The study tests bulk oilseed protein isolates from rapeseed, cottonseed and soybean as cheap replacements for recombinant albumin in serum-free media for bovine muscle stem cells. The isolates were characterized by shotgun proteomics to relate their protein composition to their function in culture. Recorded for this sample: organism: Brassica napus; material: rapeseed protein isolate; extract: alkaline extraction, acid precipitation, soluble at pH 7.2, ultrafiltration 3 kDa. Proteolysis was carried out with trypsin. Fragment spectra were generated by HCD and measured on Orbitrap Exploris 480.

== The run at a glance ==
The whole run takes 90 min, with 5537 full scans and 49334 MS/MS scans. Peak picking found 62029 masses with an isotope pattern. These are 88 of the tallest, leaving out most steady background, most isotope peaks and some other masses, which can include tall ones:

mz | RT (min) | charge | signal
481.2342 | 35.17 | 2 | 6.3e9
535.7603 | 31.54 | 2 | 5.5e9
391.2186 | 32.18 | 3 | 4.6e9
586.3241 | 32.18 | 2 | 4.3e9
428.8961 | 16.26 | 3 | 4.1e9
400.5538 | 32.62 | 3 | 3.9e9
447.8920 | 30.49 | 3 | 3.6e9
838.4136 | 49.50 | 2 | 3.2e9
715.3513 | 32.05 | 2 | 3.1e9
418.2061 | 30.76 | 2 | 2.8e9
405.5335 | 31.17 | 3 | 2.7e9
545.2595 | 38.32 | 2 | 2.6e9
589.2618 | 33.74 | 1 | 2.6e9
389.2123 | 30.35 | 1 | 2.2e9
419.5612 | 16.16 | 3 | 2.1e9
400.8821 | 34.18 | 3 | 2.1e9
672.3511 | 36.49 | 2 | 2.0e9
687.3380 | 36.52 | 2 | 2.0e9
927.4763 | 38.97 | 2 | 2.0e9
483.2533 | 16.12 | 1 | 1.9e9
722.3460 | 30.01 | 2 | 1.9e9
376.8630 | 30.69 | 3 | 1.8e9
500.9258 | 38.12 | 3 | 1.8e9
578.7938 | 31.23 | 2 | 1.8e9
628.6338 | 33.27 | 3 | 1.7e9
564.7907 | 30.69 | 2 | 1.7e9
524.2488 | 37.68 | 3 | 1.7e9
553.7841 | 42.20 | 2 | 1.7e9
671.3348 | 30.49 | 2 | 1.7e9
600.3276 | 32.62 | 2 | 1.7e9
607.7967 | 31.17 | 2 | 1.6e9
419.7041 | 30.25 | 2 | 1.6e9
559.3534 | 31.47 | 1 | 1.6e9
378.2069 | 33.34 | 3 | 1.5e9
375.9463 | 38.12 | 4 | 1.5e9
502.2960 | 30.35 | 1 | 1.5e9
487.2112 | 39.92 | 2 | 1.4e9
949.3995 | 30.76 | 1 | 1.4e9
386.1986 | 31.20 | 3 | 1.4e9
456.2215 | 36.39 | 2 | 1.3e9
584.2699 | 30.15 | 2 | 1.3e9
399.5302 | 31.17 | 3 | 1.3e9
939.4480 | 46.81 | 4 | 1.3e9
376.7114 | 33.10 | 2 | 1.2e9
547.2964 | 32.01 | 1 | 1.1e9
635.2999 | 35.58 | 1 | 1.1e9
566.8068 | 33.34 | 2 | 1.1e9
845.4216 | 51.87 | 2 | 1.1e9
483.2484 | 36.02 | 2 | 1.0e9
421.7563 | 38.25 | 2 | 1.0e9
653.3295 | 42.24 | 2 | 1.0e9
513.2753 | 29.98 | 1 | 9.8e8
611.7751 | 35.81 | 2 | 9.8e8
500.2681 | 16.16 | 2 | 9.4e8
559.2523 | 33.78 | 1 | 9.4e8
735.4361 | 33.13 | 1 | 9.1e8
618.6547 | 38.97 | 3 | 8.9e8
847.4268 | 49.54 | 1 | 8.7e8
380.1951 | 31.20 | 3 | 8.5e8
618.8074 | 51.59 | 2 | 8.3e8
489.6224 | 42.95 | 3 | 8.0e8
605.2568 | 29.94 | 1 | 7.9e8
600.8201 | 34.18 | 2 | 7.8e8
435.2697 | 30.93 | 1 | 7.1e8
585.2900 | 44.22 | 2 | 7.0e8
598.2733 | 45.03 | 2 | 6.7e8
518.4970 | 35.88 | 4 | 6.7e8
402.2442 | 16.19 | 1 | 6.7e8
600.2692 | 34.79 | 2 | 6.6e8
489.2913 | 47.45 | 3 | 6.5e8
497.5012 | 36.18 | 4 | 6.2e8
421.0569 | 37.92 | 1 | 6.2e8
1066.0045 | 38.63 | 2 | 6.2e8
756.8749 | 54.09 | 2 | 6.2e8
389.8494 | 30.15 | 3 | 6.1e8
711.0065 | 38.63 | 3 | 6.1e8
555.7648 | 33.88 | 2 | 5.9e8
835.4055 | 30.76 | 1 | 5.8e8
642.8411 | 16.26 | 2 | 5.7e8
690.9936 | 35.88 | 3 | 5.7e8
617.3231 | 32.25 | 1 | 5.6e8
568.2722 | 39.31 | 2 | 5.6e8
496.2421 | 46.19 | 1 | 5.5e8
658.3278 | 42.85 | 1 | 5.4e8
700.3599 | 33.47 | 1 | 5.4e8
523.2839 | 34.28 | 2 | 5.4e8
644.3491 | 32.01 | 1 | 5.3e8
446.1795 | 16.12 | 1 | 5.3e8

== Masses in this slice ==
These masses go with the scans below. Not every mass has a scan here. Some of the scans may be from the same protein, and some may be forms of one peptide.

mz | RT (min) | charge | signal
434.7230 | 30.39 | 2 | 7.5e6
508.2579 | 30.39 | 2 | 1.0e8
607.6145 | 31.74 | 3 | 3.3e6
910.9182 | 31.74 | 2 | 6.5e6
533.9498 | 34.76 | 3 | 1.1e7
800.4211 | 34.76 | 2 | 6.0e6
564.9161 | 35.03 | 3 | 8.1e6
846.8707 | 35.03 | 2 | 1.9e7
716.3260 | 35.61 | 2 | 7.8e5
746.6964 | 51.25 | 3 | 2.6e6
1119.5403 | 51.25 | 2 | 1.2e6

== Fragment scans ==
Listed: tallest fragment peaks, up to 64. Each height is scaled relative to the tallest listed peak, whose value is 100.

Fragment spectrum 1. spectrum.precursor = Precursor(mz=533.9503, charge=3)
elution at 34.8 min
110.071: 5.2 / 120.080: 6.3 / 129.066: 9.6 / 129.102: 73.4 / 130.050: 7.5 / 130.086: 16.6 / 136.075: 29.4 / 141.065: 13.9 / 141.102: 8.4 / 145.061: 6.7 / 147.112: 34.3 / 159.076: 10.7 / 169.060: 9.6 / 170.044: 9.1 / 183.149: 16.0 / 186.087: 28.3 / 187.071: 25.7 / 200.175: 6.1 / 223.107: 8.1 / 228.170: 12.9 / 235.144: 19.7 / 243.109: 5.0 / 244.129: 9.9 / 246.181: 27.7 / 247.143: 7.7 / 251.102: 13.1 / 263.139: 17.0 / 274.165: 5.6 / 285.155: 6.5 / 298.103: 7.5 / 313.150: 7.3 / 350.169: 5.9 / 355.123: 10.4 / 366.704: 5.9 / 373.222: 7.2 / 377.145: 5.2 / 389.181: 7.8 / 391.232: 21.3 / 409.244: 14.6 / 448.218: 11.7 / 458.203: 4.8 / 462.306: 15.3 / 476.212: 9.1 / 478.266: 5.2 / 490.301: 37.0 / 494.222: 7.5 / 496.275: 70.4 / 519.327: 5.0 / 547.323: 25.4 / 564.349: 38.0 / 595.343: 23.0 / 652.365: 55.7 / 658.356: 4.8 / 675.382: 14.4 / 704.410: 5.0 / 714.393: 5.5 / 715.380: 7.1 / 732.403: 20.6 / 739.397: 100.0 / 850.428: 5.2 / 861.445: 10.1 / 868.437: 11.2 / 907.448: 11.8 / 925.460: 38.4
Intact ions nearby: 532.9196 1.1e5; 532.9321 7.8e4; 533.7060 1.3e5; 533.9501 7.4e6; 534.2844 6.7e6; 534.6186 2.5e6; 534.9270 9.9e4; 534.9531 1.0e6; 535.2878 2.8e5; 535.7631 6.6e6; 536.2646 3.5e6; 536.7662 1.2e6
Best candidate: KVYVGQGESGVSYVK, probability 99%
Source protein: Jacalin-type lectin domain-containing protein (HID58_002894, A0ABQ8ENJ6)
Peaks accounted for: y1-H2O at 129.102, y1-NH3 at 130.086, immonium Y at 136.075, internal SG at 145.061, y1 at 147.112, internal GE-CO at 159.076, internal GE-H2O at 169.060, internal GQ at 186.087, internal GE at 187.071, a2 at 200.175, internal SY-CO at 223.107, b2 at 228.170, internal VY-CO at 235.144, internal GQG at 243.109, internal SGV at 244.129, y2 at 246.181, internal SY at 251.102, internal VY at 263.139, b5^2+ at 274.165, internal VGQ at 285.155, internal VSY at 350.169, b7^2+ at 366.704, b3-H2O at 373.222, b3 at 391.232, y3 at 409.244, internal YVGQ at 448.218, a4 at 462.306, y4-H2O at 478.266, b4 at 490.301, y4 at 496.275, a5 at 519.327, b5 at 547.323, y5 at 595.343, y6 at 652.365, b6-NH3 at 658.356, b6 at 675.382, a7 at 704.410, b7-H2O at 714.393, b7-NH3 at 715.380, b7 at 732.403, y7 at 739.397, y8-H2O at 850.428, b8 at 861.445, y8 at 868.437, y9-H2O at 907.448, y9 at 925.460

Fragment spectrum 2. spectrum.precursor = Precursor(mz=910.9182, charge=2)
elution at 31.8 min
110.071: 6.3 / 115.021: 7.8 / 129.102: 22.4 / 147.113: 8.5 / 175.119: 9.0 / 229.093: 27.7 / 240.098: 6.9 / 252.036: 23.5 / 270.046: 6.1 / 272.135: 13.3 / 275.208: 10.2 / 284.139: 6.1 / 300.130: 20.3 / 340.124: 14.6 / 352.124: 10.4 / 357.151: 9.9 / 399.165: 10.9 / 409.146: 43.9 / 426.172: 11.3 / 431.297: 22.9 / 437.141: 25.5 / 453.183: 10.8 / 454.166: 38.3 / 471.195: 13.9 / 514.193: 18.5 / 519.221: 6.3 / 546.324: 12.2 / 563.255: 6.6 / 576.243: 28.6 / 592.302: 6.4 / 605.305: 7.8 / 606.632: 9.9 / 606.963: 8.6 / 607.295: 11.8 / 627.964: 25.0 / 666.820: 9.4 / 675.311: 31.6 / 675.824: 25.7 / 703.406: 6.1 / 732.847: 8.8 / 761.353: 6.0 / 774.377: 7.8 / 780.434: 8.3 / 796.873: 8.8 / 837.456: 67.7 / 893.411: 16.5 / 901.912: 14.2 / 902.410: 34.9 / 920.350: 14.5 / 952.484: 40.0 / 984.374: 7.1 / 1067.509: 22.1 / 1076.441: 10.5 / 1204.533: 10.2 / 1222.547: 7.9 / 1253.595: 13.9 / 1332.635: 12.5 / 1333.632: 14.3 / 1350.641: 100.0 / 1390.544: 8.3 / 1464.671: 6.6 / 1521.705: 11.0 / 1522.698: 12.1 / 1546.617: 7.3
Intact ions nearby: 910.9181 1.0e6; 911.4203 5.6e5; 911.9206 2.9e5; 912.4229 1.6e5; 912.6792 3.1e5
Best candidate: GGNAGNPWDDGPHDGVKK, probability 99%
Source protein: Jacalin-type lectin domain-containing protein (HID58_002894, A0ABQ8ENJ6)
Peaks accounted for: immonium H at 110.071, y1-H2O at 129.102, y1 at 147.113, b3 at 229.093, a4 at 272.135, y2 at 275.208, internal PW at 284.139, b4 at 300.130, b5-NH3 at 340.124, b5 at 357.151, internal PWD at 399.165, y4 at 431.297, b6-H2O at 453.183, b6-NH3 at 454.166, b6 at 471.195, internal PWDD at 514.193, y5 at 546.324, y12-H2O^2+ at 666.820, y12^2+ at 675.824, y13^2+ at 732.847, y14^2+ at 761.353, y7 at 780.434, y15^2+ at 796.873, y8 at 837.456, prec-H2O^2+ at 901.912, prec-NH3^2+ at 902.410, y9 at 952.484, b10 at 984.374, y10 at 1067.509, y11 at 1253.595, y12-H2O at 1332.635, y12-H2O 13C at 1333.632, y12 at 1350.641, b14 at 1390.544, y14 at 1521.705, y14 13C at 1522.698, b16 at 1546.617

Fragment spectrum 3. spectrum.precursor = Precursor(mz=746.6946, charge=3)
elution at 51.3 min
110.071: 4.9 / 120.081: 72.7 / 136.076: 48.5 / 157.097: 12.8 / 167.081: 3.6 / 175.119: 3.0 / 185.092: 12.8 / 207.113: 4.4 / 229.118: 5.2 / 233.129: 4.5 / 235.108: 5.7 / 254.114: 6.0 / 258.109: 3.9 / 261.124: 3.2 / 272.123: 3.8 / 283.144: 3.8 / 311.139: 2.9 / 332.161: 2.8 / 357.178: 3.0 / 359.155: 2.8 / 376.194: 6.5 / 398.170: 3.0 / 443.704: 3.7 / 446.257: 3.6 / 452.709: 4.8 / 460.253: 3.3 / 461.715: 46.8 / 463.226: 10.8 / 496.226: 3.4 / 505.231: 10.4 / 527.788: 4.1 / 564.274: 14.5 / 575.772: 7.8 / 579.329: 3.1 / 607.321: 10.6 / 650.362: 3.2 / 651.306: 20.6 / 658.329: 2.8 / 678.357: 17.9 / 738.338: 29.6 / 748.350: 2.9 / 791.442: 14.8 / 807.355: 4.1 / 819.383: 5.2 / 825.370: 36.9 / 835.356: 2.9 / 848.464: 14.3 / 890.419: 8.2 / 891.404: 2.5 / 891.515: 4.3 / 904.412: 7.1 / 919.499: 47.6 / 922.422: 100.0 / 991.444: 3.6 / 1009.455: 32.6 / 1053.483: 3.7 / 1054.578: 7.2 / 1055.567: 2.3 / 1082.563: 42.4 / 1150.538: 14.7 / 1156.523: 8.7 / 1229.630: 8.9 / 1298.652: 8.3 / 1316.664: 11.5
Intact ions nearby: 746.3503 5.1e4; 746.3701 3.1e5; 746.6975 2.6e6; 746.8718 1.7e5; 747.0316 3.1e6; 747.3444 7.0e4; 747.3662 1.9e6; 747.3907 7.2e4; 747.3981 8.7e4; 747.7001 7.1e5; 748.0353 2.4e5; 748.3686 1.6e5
Best candidate: unassigned

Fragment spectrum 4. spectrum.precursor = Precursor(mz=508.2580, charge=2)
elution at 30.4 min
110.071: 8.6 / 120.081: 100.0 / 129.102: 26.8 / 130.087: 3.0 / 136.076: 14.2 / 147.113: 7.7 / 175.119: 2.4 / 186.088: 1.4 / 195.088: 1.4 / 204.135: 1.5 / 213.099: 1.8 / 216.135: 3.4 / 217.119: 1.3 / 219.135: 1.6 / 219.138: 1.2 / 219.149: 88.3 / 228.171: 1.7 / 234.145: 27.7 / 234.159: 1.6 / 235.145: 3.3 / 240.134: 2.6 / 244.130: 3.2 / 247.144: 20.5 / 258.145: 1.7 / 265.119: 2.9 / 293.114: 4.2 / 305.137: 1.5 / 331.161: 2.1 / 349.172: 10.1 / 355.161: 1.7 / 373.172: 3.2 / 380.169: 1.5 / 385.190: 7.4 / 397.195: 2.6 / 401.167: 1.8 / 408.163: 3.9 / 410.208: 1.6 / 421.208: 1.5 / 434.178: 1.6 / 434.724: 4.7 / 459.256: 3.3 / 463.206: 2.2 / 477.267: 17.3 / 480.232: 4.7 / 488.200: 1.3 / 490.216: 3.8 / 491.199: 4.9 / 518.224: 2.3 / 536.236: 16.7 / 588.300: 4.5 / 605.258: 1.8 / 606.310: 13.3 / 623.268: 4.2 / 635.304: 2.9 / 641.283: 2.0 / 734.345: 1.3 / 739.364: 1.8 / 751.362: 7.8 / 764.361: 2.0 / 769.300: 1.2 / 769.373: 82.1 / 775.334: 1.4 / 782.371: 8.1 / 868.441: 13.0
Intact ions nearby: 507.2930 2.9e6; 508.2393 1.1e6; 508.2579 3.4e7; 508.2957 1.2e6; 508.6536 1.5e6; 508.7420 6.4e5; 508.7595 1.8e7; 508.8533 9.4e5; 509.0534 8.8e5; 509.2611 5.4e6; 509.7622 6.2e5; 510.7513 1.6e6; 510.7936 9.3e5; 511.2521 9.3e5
Best candidate: FVYEKDSK, probability 99%
Source protein: Jacalin-type lectin domain-containing protein (HID58_002894, A0ABQ8ENJ6)
Peaks accounted for: immonium F at 120.081, y1-H2O at 129.102, y1-NH3 at 130.087, immonium Y at 136.076, y1 at 147.113, y2-H2O at 216.135, y2-NH3 at 217.119, a2 at 219.149, y2 at 234.145, internal EK-H2O at 240.134, internal KD at 244.130, b2 at 247.144, internal EK at 258.145, internal YE-CO at 265.119, internal YE at 293.114, y3-H2O at 331.161, y3 at 349.172, internal EKD-H2O at 355.161, internal EKD at 373.172, y6^2+ at 385.190, b3 at 410.208, internal YEK at 421.208, y7^2+ at 434.724, y4-H2O at 459.256, y4 at 477.267, internal YEKD at 536.236, y5-H2O at 588.300, y5 at 606.310, y6-H2O at 751.362, b6-H2O at 764.361, y6 at 769.373, b6 at 782.371, y7 at 868.441

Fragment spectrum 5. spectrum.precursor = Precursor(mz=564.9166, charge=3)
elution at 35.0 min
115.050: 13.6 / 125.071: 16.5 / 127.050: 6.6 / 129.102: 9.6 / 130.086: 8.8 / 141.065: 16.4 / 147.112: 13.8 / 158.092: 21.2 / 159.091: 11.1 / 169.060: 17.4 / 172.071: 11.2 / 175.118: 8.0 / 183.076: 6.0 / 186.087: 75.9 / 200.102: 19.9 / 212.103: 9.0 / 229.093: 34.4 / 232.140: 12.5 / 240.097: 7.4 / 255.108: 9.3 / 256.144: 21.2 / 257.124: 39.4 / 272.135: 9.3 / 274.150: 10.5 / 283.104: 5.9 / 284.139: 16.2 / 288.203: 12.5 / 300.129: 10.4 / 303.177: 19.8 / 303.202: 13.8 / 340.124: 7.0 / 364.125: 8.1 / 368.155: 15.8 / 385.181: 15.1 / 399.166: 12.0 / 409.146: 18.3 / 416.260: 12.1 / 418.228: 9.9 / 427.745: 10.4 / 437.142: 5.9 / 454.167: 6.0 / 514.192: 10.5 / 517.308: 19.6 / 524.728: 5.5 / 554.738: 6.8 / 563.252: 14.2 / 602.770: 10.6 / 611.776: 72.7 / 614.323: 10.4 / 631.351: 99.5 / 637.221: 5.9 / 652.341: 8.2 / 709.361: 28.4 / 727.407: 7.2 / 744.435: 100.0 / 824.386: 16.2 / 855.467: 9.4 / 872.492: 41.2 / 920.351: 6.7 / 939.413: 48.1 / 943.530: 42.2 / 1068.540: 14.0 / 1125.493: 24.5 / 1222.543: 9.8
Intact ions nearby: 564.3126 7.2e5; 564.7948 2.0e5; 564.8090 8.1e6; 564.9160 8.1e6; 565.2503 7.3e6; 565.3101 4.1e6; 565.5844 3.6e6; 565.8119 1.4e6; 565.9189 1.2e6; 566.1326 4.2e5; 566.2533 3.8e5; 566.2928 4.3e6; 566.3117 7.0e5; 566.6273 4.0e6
Against scan 2, this peptide measures about 128.09 Da lighter. Shared peaks include that scan's b3, b4 and y1. Shifted by that mass: scan 2's y4 to 303.202 (y3 here), y5 to 418.228 (y4 here), y7 to 652.341 (y6 here), y8 to 709.361 (y7 here), y9 to 824.386 (y8 here).
Best candidate: GGNAGNPWDDGPHDGVK, probability 99%
Source protein: Jacalin-type lectin domain-containing protein (HID58_002894, A0ABQ8ENJ6)
Peaks accounted for: b2 at 115.050, y1-H2O at 129.102, y1-NH3 at 130.086, y1 at 147.112, immonium W at 159.091, b3 at 229.093, a4 at 272.135, b4-NH3 at 283.104, b4 at 300.129, y3 at 303.202, b5-NH3 at 340.124, internal PWD at 399.166, y4 at 418.228, b6-NH3 at 454.167, internal PWDD at 514.192, y10-NH3^2+ at 554.738, y10^2+ at 563.252, y11-H2O^2+ at 602.770, y11^2+ at 611.776, y6 at 652.341, y7 at 709.361, y8 at 824.386, y9 at 939.413, y10 at 1125.493, y11 at 1222.543

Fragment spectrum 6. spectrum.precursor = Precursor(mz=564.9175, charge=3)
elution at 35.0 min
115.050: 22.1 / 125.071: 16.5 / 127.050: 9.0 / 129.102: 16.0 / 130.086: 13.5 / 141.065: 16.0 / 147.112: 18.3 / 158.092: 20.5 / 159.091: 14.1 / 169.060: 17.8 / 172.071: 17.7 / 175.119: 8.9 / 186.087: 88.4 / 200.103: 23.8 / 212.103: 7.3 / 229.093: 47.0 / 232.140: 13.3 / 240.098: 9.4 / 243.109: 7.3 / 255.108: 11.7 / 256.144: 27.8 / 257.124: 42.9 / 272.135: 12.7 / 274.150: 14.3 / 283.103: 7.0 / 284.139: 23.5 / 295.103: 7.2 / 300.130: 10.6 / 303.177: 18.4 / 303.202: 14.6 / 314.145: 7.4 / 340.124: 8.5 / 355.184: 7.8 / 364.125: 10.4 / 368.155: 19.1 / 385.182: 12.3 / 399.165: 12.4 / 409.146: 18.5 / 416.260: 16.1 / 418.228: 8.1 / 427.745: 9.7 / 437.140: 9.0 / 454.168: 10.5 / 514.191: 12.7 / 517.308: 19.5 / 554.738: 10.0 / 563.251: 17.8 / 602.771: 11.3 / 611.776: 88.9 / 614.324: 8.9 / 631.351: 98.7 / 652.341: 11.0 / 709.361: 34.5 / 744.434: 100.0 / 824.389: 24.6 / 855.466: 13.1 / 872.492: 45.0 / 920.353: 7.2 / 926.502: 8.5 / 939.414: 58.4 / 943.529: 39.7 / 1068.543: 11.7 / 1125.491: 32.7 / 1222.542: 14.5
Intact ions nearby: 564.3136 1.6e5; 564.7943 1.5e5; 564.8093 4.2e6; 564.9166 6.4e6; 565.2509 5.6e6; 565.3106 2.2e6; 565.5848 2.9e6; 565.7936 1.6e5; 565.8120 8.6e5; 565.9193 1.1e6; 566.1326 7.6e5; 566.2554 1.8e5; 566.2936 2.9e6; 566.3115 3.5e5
Same precursor as scan 5 and at about the same time. The peaks in common include that scan's y6, y7, y8, y9, y10, y10^2+, y11 and y11^2+.
Best candidate: GGNAGNPWDDGPHDGVK, probability 99%
Source protein: Jacalin-type lectin domain-containing protein (HID58_002894, A0ABQ8ENJ6)
Peaks accounted for: b2 at 115.050, y1-H2O at 129.102, y1-NH3 at 130.086, y1 at 147.112, immonium W at 159.091, b3 at 229.093, internal GNA at 243.109, a4 at 272.135, b4-NH3 at 283.103, b4 at 300.130, y3 at 303.202, b5-NH3 at 340.124, y7^2+ at 355.184, internal PWD at 399.165, y4 at 418.228, b6-NH3 at 454.168, internal PWDD at 514.191, y10-NH3^2+ at 554.738, y10^2+ at 563.251, y11-H2O^2+ at 602.771, y11^2+ at 611.776, y6 at 652.341, y7 at 709.361, y8 at 824.389, y9 at 939.414, y10 at 1125.491, y11 at 1222.542

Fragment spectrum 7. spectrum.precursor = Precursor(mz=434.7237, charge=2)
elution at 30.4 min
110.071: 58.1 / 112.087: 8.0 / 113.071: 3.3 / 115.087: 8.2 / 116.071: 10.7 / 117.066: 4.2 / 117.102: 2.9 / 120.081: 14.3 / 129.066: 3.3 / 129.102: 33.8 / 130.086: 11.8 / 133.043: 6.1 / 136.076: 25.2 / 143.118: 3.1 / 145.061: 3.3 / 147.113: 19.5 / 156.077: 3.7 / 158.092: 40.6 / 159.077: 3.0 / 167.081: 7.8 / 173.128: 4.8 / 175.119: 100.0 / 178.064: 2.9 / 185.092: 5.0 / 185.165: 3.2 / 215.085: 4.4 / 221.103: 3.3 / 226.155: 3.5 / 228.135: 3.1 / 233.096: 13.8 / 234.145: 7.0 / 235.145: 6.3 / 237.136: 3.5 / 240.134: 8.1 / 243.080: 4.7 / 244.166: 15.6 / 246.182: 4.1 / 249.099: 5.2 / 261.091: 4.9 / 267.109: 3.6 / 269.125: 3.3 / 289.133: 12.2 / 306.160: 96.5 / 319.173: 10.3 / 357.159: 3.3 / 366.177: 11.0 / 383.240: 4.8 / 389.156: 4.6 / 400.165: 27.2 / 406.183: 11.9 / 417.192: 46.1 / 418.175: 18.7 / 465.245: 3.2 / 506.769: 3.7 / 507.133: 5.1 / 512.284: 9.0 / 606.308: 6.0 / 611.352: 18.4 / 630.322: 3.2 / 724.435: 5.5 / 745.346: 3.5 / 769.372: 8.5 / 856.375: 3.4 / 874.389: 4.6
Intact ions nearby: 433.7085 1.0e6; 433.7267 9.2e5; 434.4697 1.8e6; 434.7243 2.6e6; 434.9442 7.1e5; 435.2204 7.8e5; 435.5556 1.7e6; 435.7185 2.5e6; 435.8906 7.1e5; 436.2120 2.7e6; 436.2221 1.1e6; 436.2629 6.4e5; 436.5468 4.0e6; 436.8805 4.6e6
Compared with scan 4, this peptide measures about 147.07 Da lighter. The two peak together, so the shorter may have broken off the longer in the ion source. The peaks in common include that scan's y1, y2, y5 and y6.
Best candidate: VYEKDSK, probability 55%
Source protein: Jacalin-type lectin domain-containing protein (HID58_002894, A0ABQ8ENJ6), if the peptide is right
Peaks accounted for: y1-H2O at 129.102, y1-NH3 at 130.086, immonium Y at 136.076, y1 at 147.113, y2 at 234.145, a2 at 235.145, y5 at 606.308, y6 at 769.372

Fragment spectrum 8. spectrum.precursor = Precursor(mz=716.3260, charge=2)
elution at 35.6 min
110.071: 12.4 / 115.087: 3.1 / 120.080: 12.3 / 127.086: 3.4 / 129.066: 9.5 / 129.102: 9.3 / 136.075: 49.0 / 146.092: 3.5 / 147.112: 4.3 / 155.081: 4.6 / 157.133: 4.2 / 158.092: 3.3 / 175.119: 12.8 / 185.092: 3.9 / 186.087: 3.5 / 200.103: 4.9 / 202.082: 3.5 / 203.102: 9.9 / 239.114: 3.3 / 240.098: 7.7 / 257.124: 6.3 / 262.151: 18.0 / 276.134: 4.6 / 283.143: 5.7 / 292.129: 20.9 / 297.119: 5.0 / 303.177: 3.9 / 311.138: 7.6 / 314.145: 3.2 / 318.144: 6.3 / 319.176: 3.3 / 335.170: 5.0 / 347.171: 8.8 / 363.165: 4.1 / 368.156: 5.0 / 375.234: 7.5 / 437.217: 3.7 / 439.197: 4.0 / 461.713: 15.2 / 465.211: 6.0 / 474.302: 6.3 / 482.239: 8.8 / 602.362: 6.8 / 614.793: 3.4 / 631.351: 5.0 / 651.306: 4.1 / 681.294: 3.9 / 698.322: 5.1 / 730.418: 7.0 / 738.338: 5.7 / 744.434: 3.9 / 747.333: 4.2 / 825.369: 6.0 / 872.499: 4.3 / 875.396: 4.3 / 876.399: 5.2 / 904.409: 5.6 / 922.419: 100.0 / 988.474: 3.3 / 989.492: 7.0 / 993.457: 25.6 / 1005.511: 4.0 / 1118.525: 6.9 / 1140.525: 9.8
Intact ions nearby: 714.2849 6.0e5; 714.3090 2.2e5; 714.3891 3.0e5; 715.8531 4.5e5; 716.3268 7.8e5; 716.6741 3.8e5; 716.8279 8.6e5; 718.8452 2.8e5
Best candidate: GAYFAPSSSTSSGGR, probability 99%
Source protein: Jacalin-type lectin domain-containing protein (HID58_002894, A0ABQ8ENJ6)
Peaks accounted for: immonium F at 120.080, b2 at 129.066, immonium Y at 136.075, y1-NH3 at 158.092, y1 at 175.119, internal PS at 185.092, internal SGG at 202.082, internal YF-CO at 283.143, b3 at 292.129, internal YF at 311.138, b4 at 439.197, y10^2+ at 461.713, y7 at 651.306, y8 at 738.338, y9 at 825.369, y10-H2O at 904.409, y10 at 922.419, y11 at 993.457, y12 at 1140.525

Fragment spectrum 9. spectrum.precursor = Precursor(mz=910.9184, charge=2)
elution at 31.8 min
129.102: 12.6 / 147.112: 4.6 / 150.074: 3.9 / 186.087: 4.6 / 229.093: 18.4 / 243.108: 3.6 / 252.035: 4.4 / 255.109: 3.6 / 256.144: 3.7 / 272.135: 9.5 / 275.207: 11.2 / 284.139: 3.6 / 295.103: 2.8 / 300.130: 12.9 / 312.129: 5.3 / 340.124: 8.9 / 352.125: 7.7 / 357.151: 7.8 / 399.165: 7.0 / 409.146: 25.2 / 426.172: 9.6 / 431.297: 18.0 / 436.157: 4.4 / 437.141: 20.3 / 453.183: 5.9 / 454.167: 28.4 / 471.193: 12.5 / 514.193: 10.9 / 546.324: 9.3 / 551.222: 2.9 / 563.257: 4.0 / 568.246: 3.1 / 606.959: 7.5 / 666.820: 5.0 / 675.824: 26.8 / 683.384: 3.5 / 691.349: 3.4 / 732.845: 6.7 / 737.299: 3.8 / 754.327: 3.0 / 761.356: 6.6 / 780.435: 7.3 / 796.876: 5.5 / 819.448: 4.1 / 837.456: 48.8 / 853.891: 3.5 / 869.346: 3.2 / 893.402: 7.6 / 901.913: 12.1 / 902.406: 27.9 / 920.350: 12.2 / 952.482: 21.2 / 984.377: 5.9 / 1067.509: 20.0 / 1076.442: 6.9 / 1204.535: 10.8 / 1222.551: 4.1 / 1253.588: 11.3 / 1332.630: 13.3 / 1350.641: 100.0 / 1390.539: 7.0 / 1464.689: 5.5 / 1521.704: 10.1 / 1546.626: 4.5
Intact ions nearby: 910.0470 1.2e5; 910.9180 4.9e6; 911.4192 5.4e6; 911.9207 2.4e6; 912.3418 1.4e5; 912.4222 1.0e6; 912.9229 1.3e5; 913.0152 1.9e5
The same precursor as scan 2 and at about the same time. The peaks in common include scan 2's y10, y11, y12, y12^2+, y13^2+, y14, y14^2+ and y15^2+.
Best candidate: GGNAGNPWDDGPHDGVKK, probability 99%
Source protein: Jacalin-type lectin domain-containing protein (HID58_002894, A0ABQ8ENJ6)
Peaks accounted for: y1-H2O at 129.102, y1 at 147.112, internal NA at 186.087, b3 at 229.093, internal GNA at 243.108, internal PW-CO at 256.144, a4 at 272.135, y2 at 275.207, internal PW at 284.139, b4 at 300.130, b5-NH3 at 340.124, b5 at 357.151, internal PWD at 399.165, y4 at 431.297, b6-H2O at 453.183, b6-NH3 at 454.167, b6 at 471.193, internal PWDD at 514.193, y5 at 546.324, b7-NH3 at 551.222, b7 at 568.246, y12-H2O^2+ at 666.820, y12^2+ at 675.824, y6 at 683.384, y13^2+ at 732.845, b8-NH3 at 737.299, b8 at 754.327, y14^2+ at 761.356, y7 at 780.435, y15^2+ at 796.876, y8-H2O at 819.448, y8 at 837.456, y16^2+ at 853.891, b9 at 869.346, prec-H2O^2+ at 901.913, prec-NH3^2+ at 902.406, y9 at 952.482, b10 at 984.377, y10 at 1067.509, y11 at 1253.588, y12-H2O at 1332.630, y12 at 1350.641, b14 at 1390.539, y13 at 1464.689, y14 at 1521.704, b16 at 1546.626

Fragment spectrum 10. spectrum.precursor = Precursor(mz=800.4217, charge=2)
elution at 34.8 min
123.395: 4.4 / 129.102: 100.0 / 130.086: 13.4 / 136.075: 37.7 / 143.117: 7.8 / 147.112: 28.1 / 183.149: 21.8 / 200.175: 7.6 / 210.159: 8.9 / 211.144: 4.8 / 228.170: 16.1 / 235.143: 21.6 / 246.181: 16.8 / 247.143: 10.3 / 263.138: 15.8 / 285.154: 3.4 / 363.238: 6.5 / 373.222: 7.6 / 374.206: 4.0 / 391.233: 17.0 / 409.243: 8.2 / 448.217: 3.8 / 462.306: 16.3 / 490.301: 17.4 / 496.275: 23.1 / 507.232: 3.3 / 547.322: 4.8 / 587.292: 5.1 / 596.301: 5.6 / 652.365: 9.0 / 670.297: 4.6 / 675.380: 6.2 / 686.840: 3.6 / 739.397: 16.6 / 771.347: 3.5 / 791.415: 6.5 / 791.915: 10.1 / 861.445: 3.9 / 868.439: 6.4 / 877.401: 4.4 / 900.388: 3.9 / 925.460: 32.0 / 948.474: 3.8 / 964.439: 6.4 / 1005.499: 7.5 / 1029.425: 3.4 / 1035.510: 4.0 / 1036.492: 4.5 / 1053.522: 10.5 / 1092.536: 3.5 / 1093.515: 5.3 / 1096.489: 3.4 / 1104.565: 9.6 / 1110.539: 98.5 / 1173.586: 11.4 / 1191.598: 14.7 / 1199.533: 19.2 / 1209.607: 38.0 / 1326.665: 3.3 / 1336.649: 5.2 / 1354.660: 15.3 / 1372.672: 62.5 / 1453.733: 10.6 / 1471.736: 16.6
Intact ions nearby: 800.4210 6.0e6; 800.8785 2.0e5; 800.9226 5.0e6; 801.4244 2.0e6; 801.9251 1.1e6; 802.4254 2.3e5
Same neutral mass as scan 1, in a different charge state and at about the same time. Shared peaks include that scan's y1, y2, y3, y4, y6, y7, y8 and y9.
Best candidate: KVYVGQGESGVSYVK, probability 99%
Source protein: Jacalin-type lectin domain-containing protein (HID58_002894, A0ABQ8ENJ6)
Peaks accounted for: y1-H2O at 129.102, y1-NH3 at 130.086, immonium Y at 136.075, y1 at 147.112, a2 at 200.175, b2-H2O at 210.159, b2-NH3 at 211.144, b2 at 228.170, internal VY-CO at 235.143, y2 at 246.181, internal VY at 263.138, internal VGQ at 285.154, a3 at 363.238, b3-H2O at 373.222, b3-NH3 at 374.206, b3 at 391.233, y3 at 409.243, internal YVGQ at 448.217, a4 at 462.306, b4 at 490.301, y4 at 496.275, b5 at 547.322, b12-H2O^2+ at 587.292, b12^2+ at 596.301, y6 at 652.365, b6 at 675.380, y13^2+ at 686.840, y7 at 739.397, prec-H2O^2+ at 791.415, prec-H2O^2+ 13C at 791.915, b8 at 861.445, y8 at 868.439, y9 at 925.460, b9 at 948.474, b10 at 1005.499, y10-H2O at 1035.510, y10-NH3 at 1036.492, y10 at 1053.522, y11-H2O at 1092.536, y11-NH3 at 1093.515, b11 at 1104.565, y11 at 1110.539, b12-H2O at 1173.586, b12 at 1191.598, y12 at 1209.607, a13 at 1326.665, b13-H2O at 1336.649, b13 at 1354.660, y13 at 1372.672, b14 at 1453.733, y14 at 1471.736

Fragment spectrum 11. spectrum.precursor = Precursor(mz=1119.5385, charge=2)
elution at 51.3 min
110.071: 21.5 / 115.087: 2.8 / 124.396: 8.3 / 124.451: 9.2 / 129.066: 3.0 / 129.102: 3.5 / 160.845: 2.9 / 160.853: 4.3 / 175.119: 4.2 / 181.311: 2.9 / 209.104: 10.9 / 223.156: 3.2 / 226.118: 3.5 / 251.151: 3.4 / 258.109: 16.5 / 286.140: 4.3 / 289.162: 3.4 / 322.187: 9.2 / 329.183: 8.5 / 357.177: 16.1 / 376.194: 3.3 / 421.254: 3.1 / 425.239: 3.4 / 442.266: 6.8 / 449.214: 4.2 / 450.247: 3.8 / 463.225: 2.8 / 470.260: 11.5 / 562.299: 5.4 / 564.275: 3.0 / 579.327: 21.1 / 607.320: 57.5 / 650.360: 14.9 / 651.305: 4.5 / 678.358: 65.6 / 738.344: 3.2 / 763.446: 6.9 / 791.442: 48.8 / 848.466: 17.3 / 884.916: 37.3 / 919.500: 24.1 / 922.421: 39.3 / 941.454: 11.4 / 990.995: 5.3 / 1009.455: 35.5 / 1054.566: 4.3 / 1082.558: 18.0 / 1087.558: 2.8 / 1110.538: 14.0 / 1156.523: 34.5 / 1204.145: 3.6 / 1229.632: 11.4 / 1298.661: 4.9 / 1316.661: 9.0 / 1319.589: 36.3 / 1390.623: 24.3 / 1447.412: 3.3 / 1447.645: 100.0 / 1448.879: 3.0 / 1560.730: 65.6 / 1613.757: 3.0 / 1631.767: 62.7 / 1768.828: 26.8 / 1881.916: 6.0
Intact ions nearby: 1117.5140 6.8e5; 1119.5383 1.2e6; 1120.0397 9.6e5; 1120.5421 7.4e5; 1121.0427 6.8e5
Best candidate: no confident match

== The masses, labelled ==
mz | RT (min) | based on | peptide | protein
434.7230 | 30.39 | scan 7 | VYEKDSK (uncertain) | Jacalin-type lectin domain-containing protein (A0ABQ8ENJ6), if the peptide is right
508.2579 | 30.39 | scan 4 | FVYEKDSK | Jacalin-type lectin domain-containing protein (A0ABQ8ENJ6)
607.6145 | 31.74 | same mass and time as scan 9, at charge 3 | GGNAGNPWDDGPHDGVKK | Jacalin-type lectin domain-containing protein (A0ABQ8ENJ6)
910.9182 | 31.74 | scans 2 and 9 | GGNAGNPWDDGPHDGVKK | Jacalin-type lectin domain-containing protein (A0ABQ8ENJ6)
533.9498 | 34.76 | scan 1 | KVYVGQGESGVSYVK | Jacalin-type lectin domain-containing protein (A0ABQ8ENJ6)
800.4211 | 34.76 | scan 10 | KVYVGQGESGVSYVK | Jacalin-type lectin domain-containing protein (A0ABQ8ENJ6)
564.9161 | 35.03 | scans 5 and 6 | GGNAGNPWDDGPHDGVK | Jacalin-type lectin domain-containing protein (A0ABQ8ENJ6)
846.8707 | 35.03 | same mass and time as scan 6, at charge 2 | GGNAGNPWDDGPHDGVK | Jacalin-type lectin domain-containing protein (A0ABQ8ENJ6)
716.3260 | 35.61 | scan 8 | GAYFAPSSSTSSGGR | Jacalin-type lectin domain-containing protein (A0ABQ8ENJ6)
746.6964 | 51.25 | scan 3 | not assigned | -
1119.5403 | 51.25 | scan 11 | not assigned | -

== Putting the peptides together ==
- Scans 1, 2, 4, 5, 6, 8, 9 and 10: 5 peptides of Jacalin-type lectin domain-containing protein (HID58_002894, A0ABQ8ENJ6). These scans cover residues 286-300 and 321-360 of its 460 residues. Scan 7 may belong here too.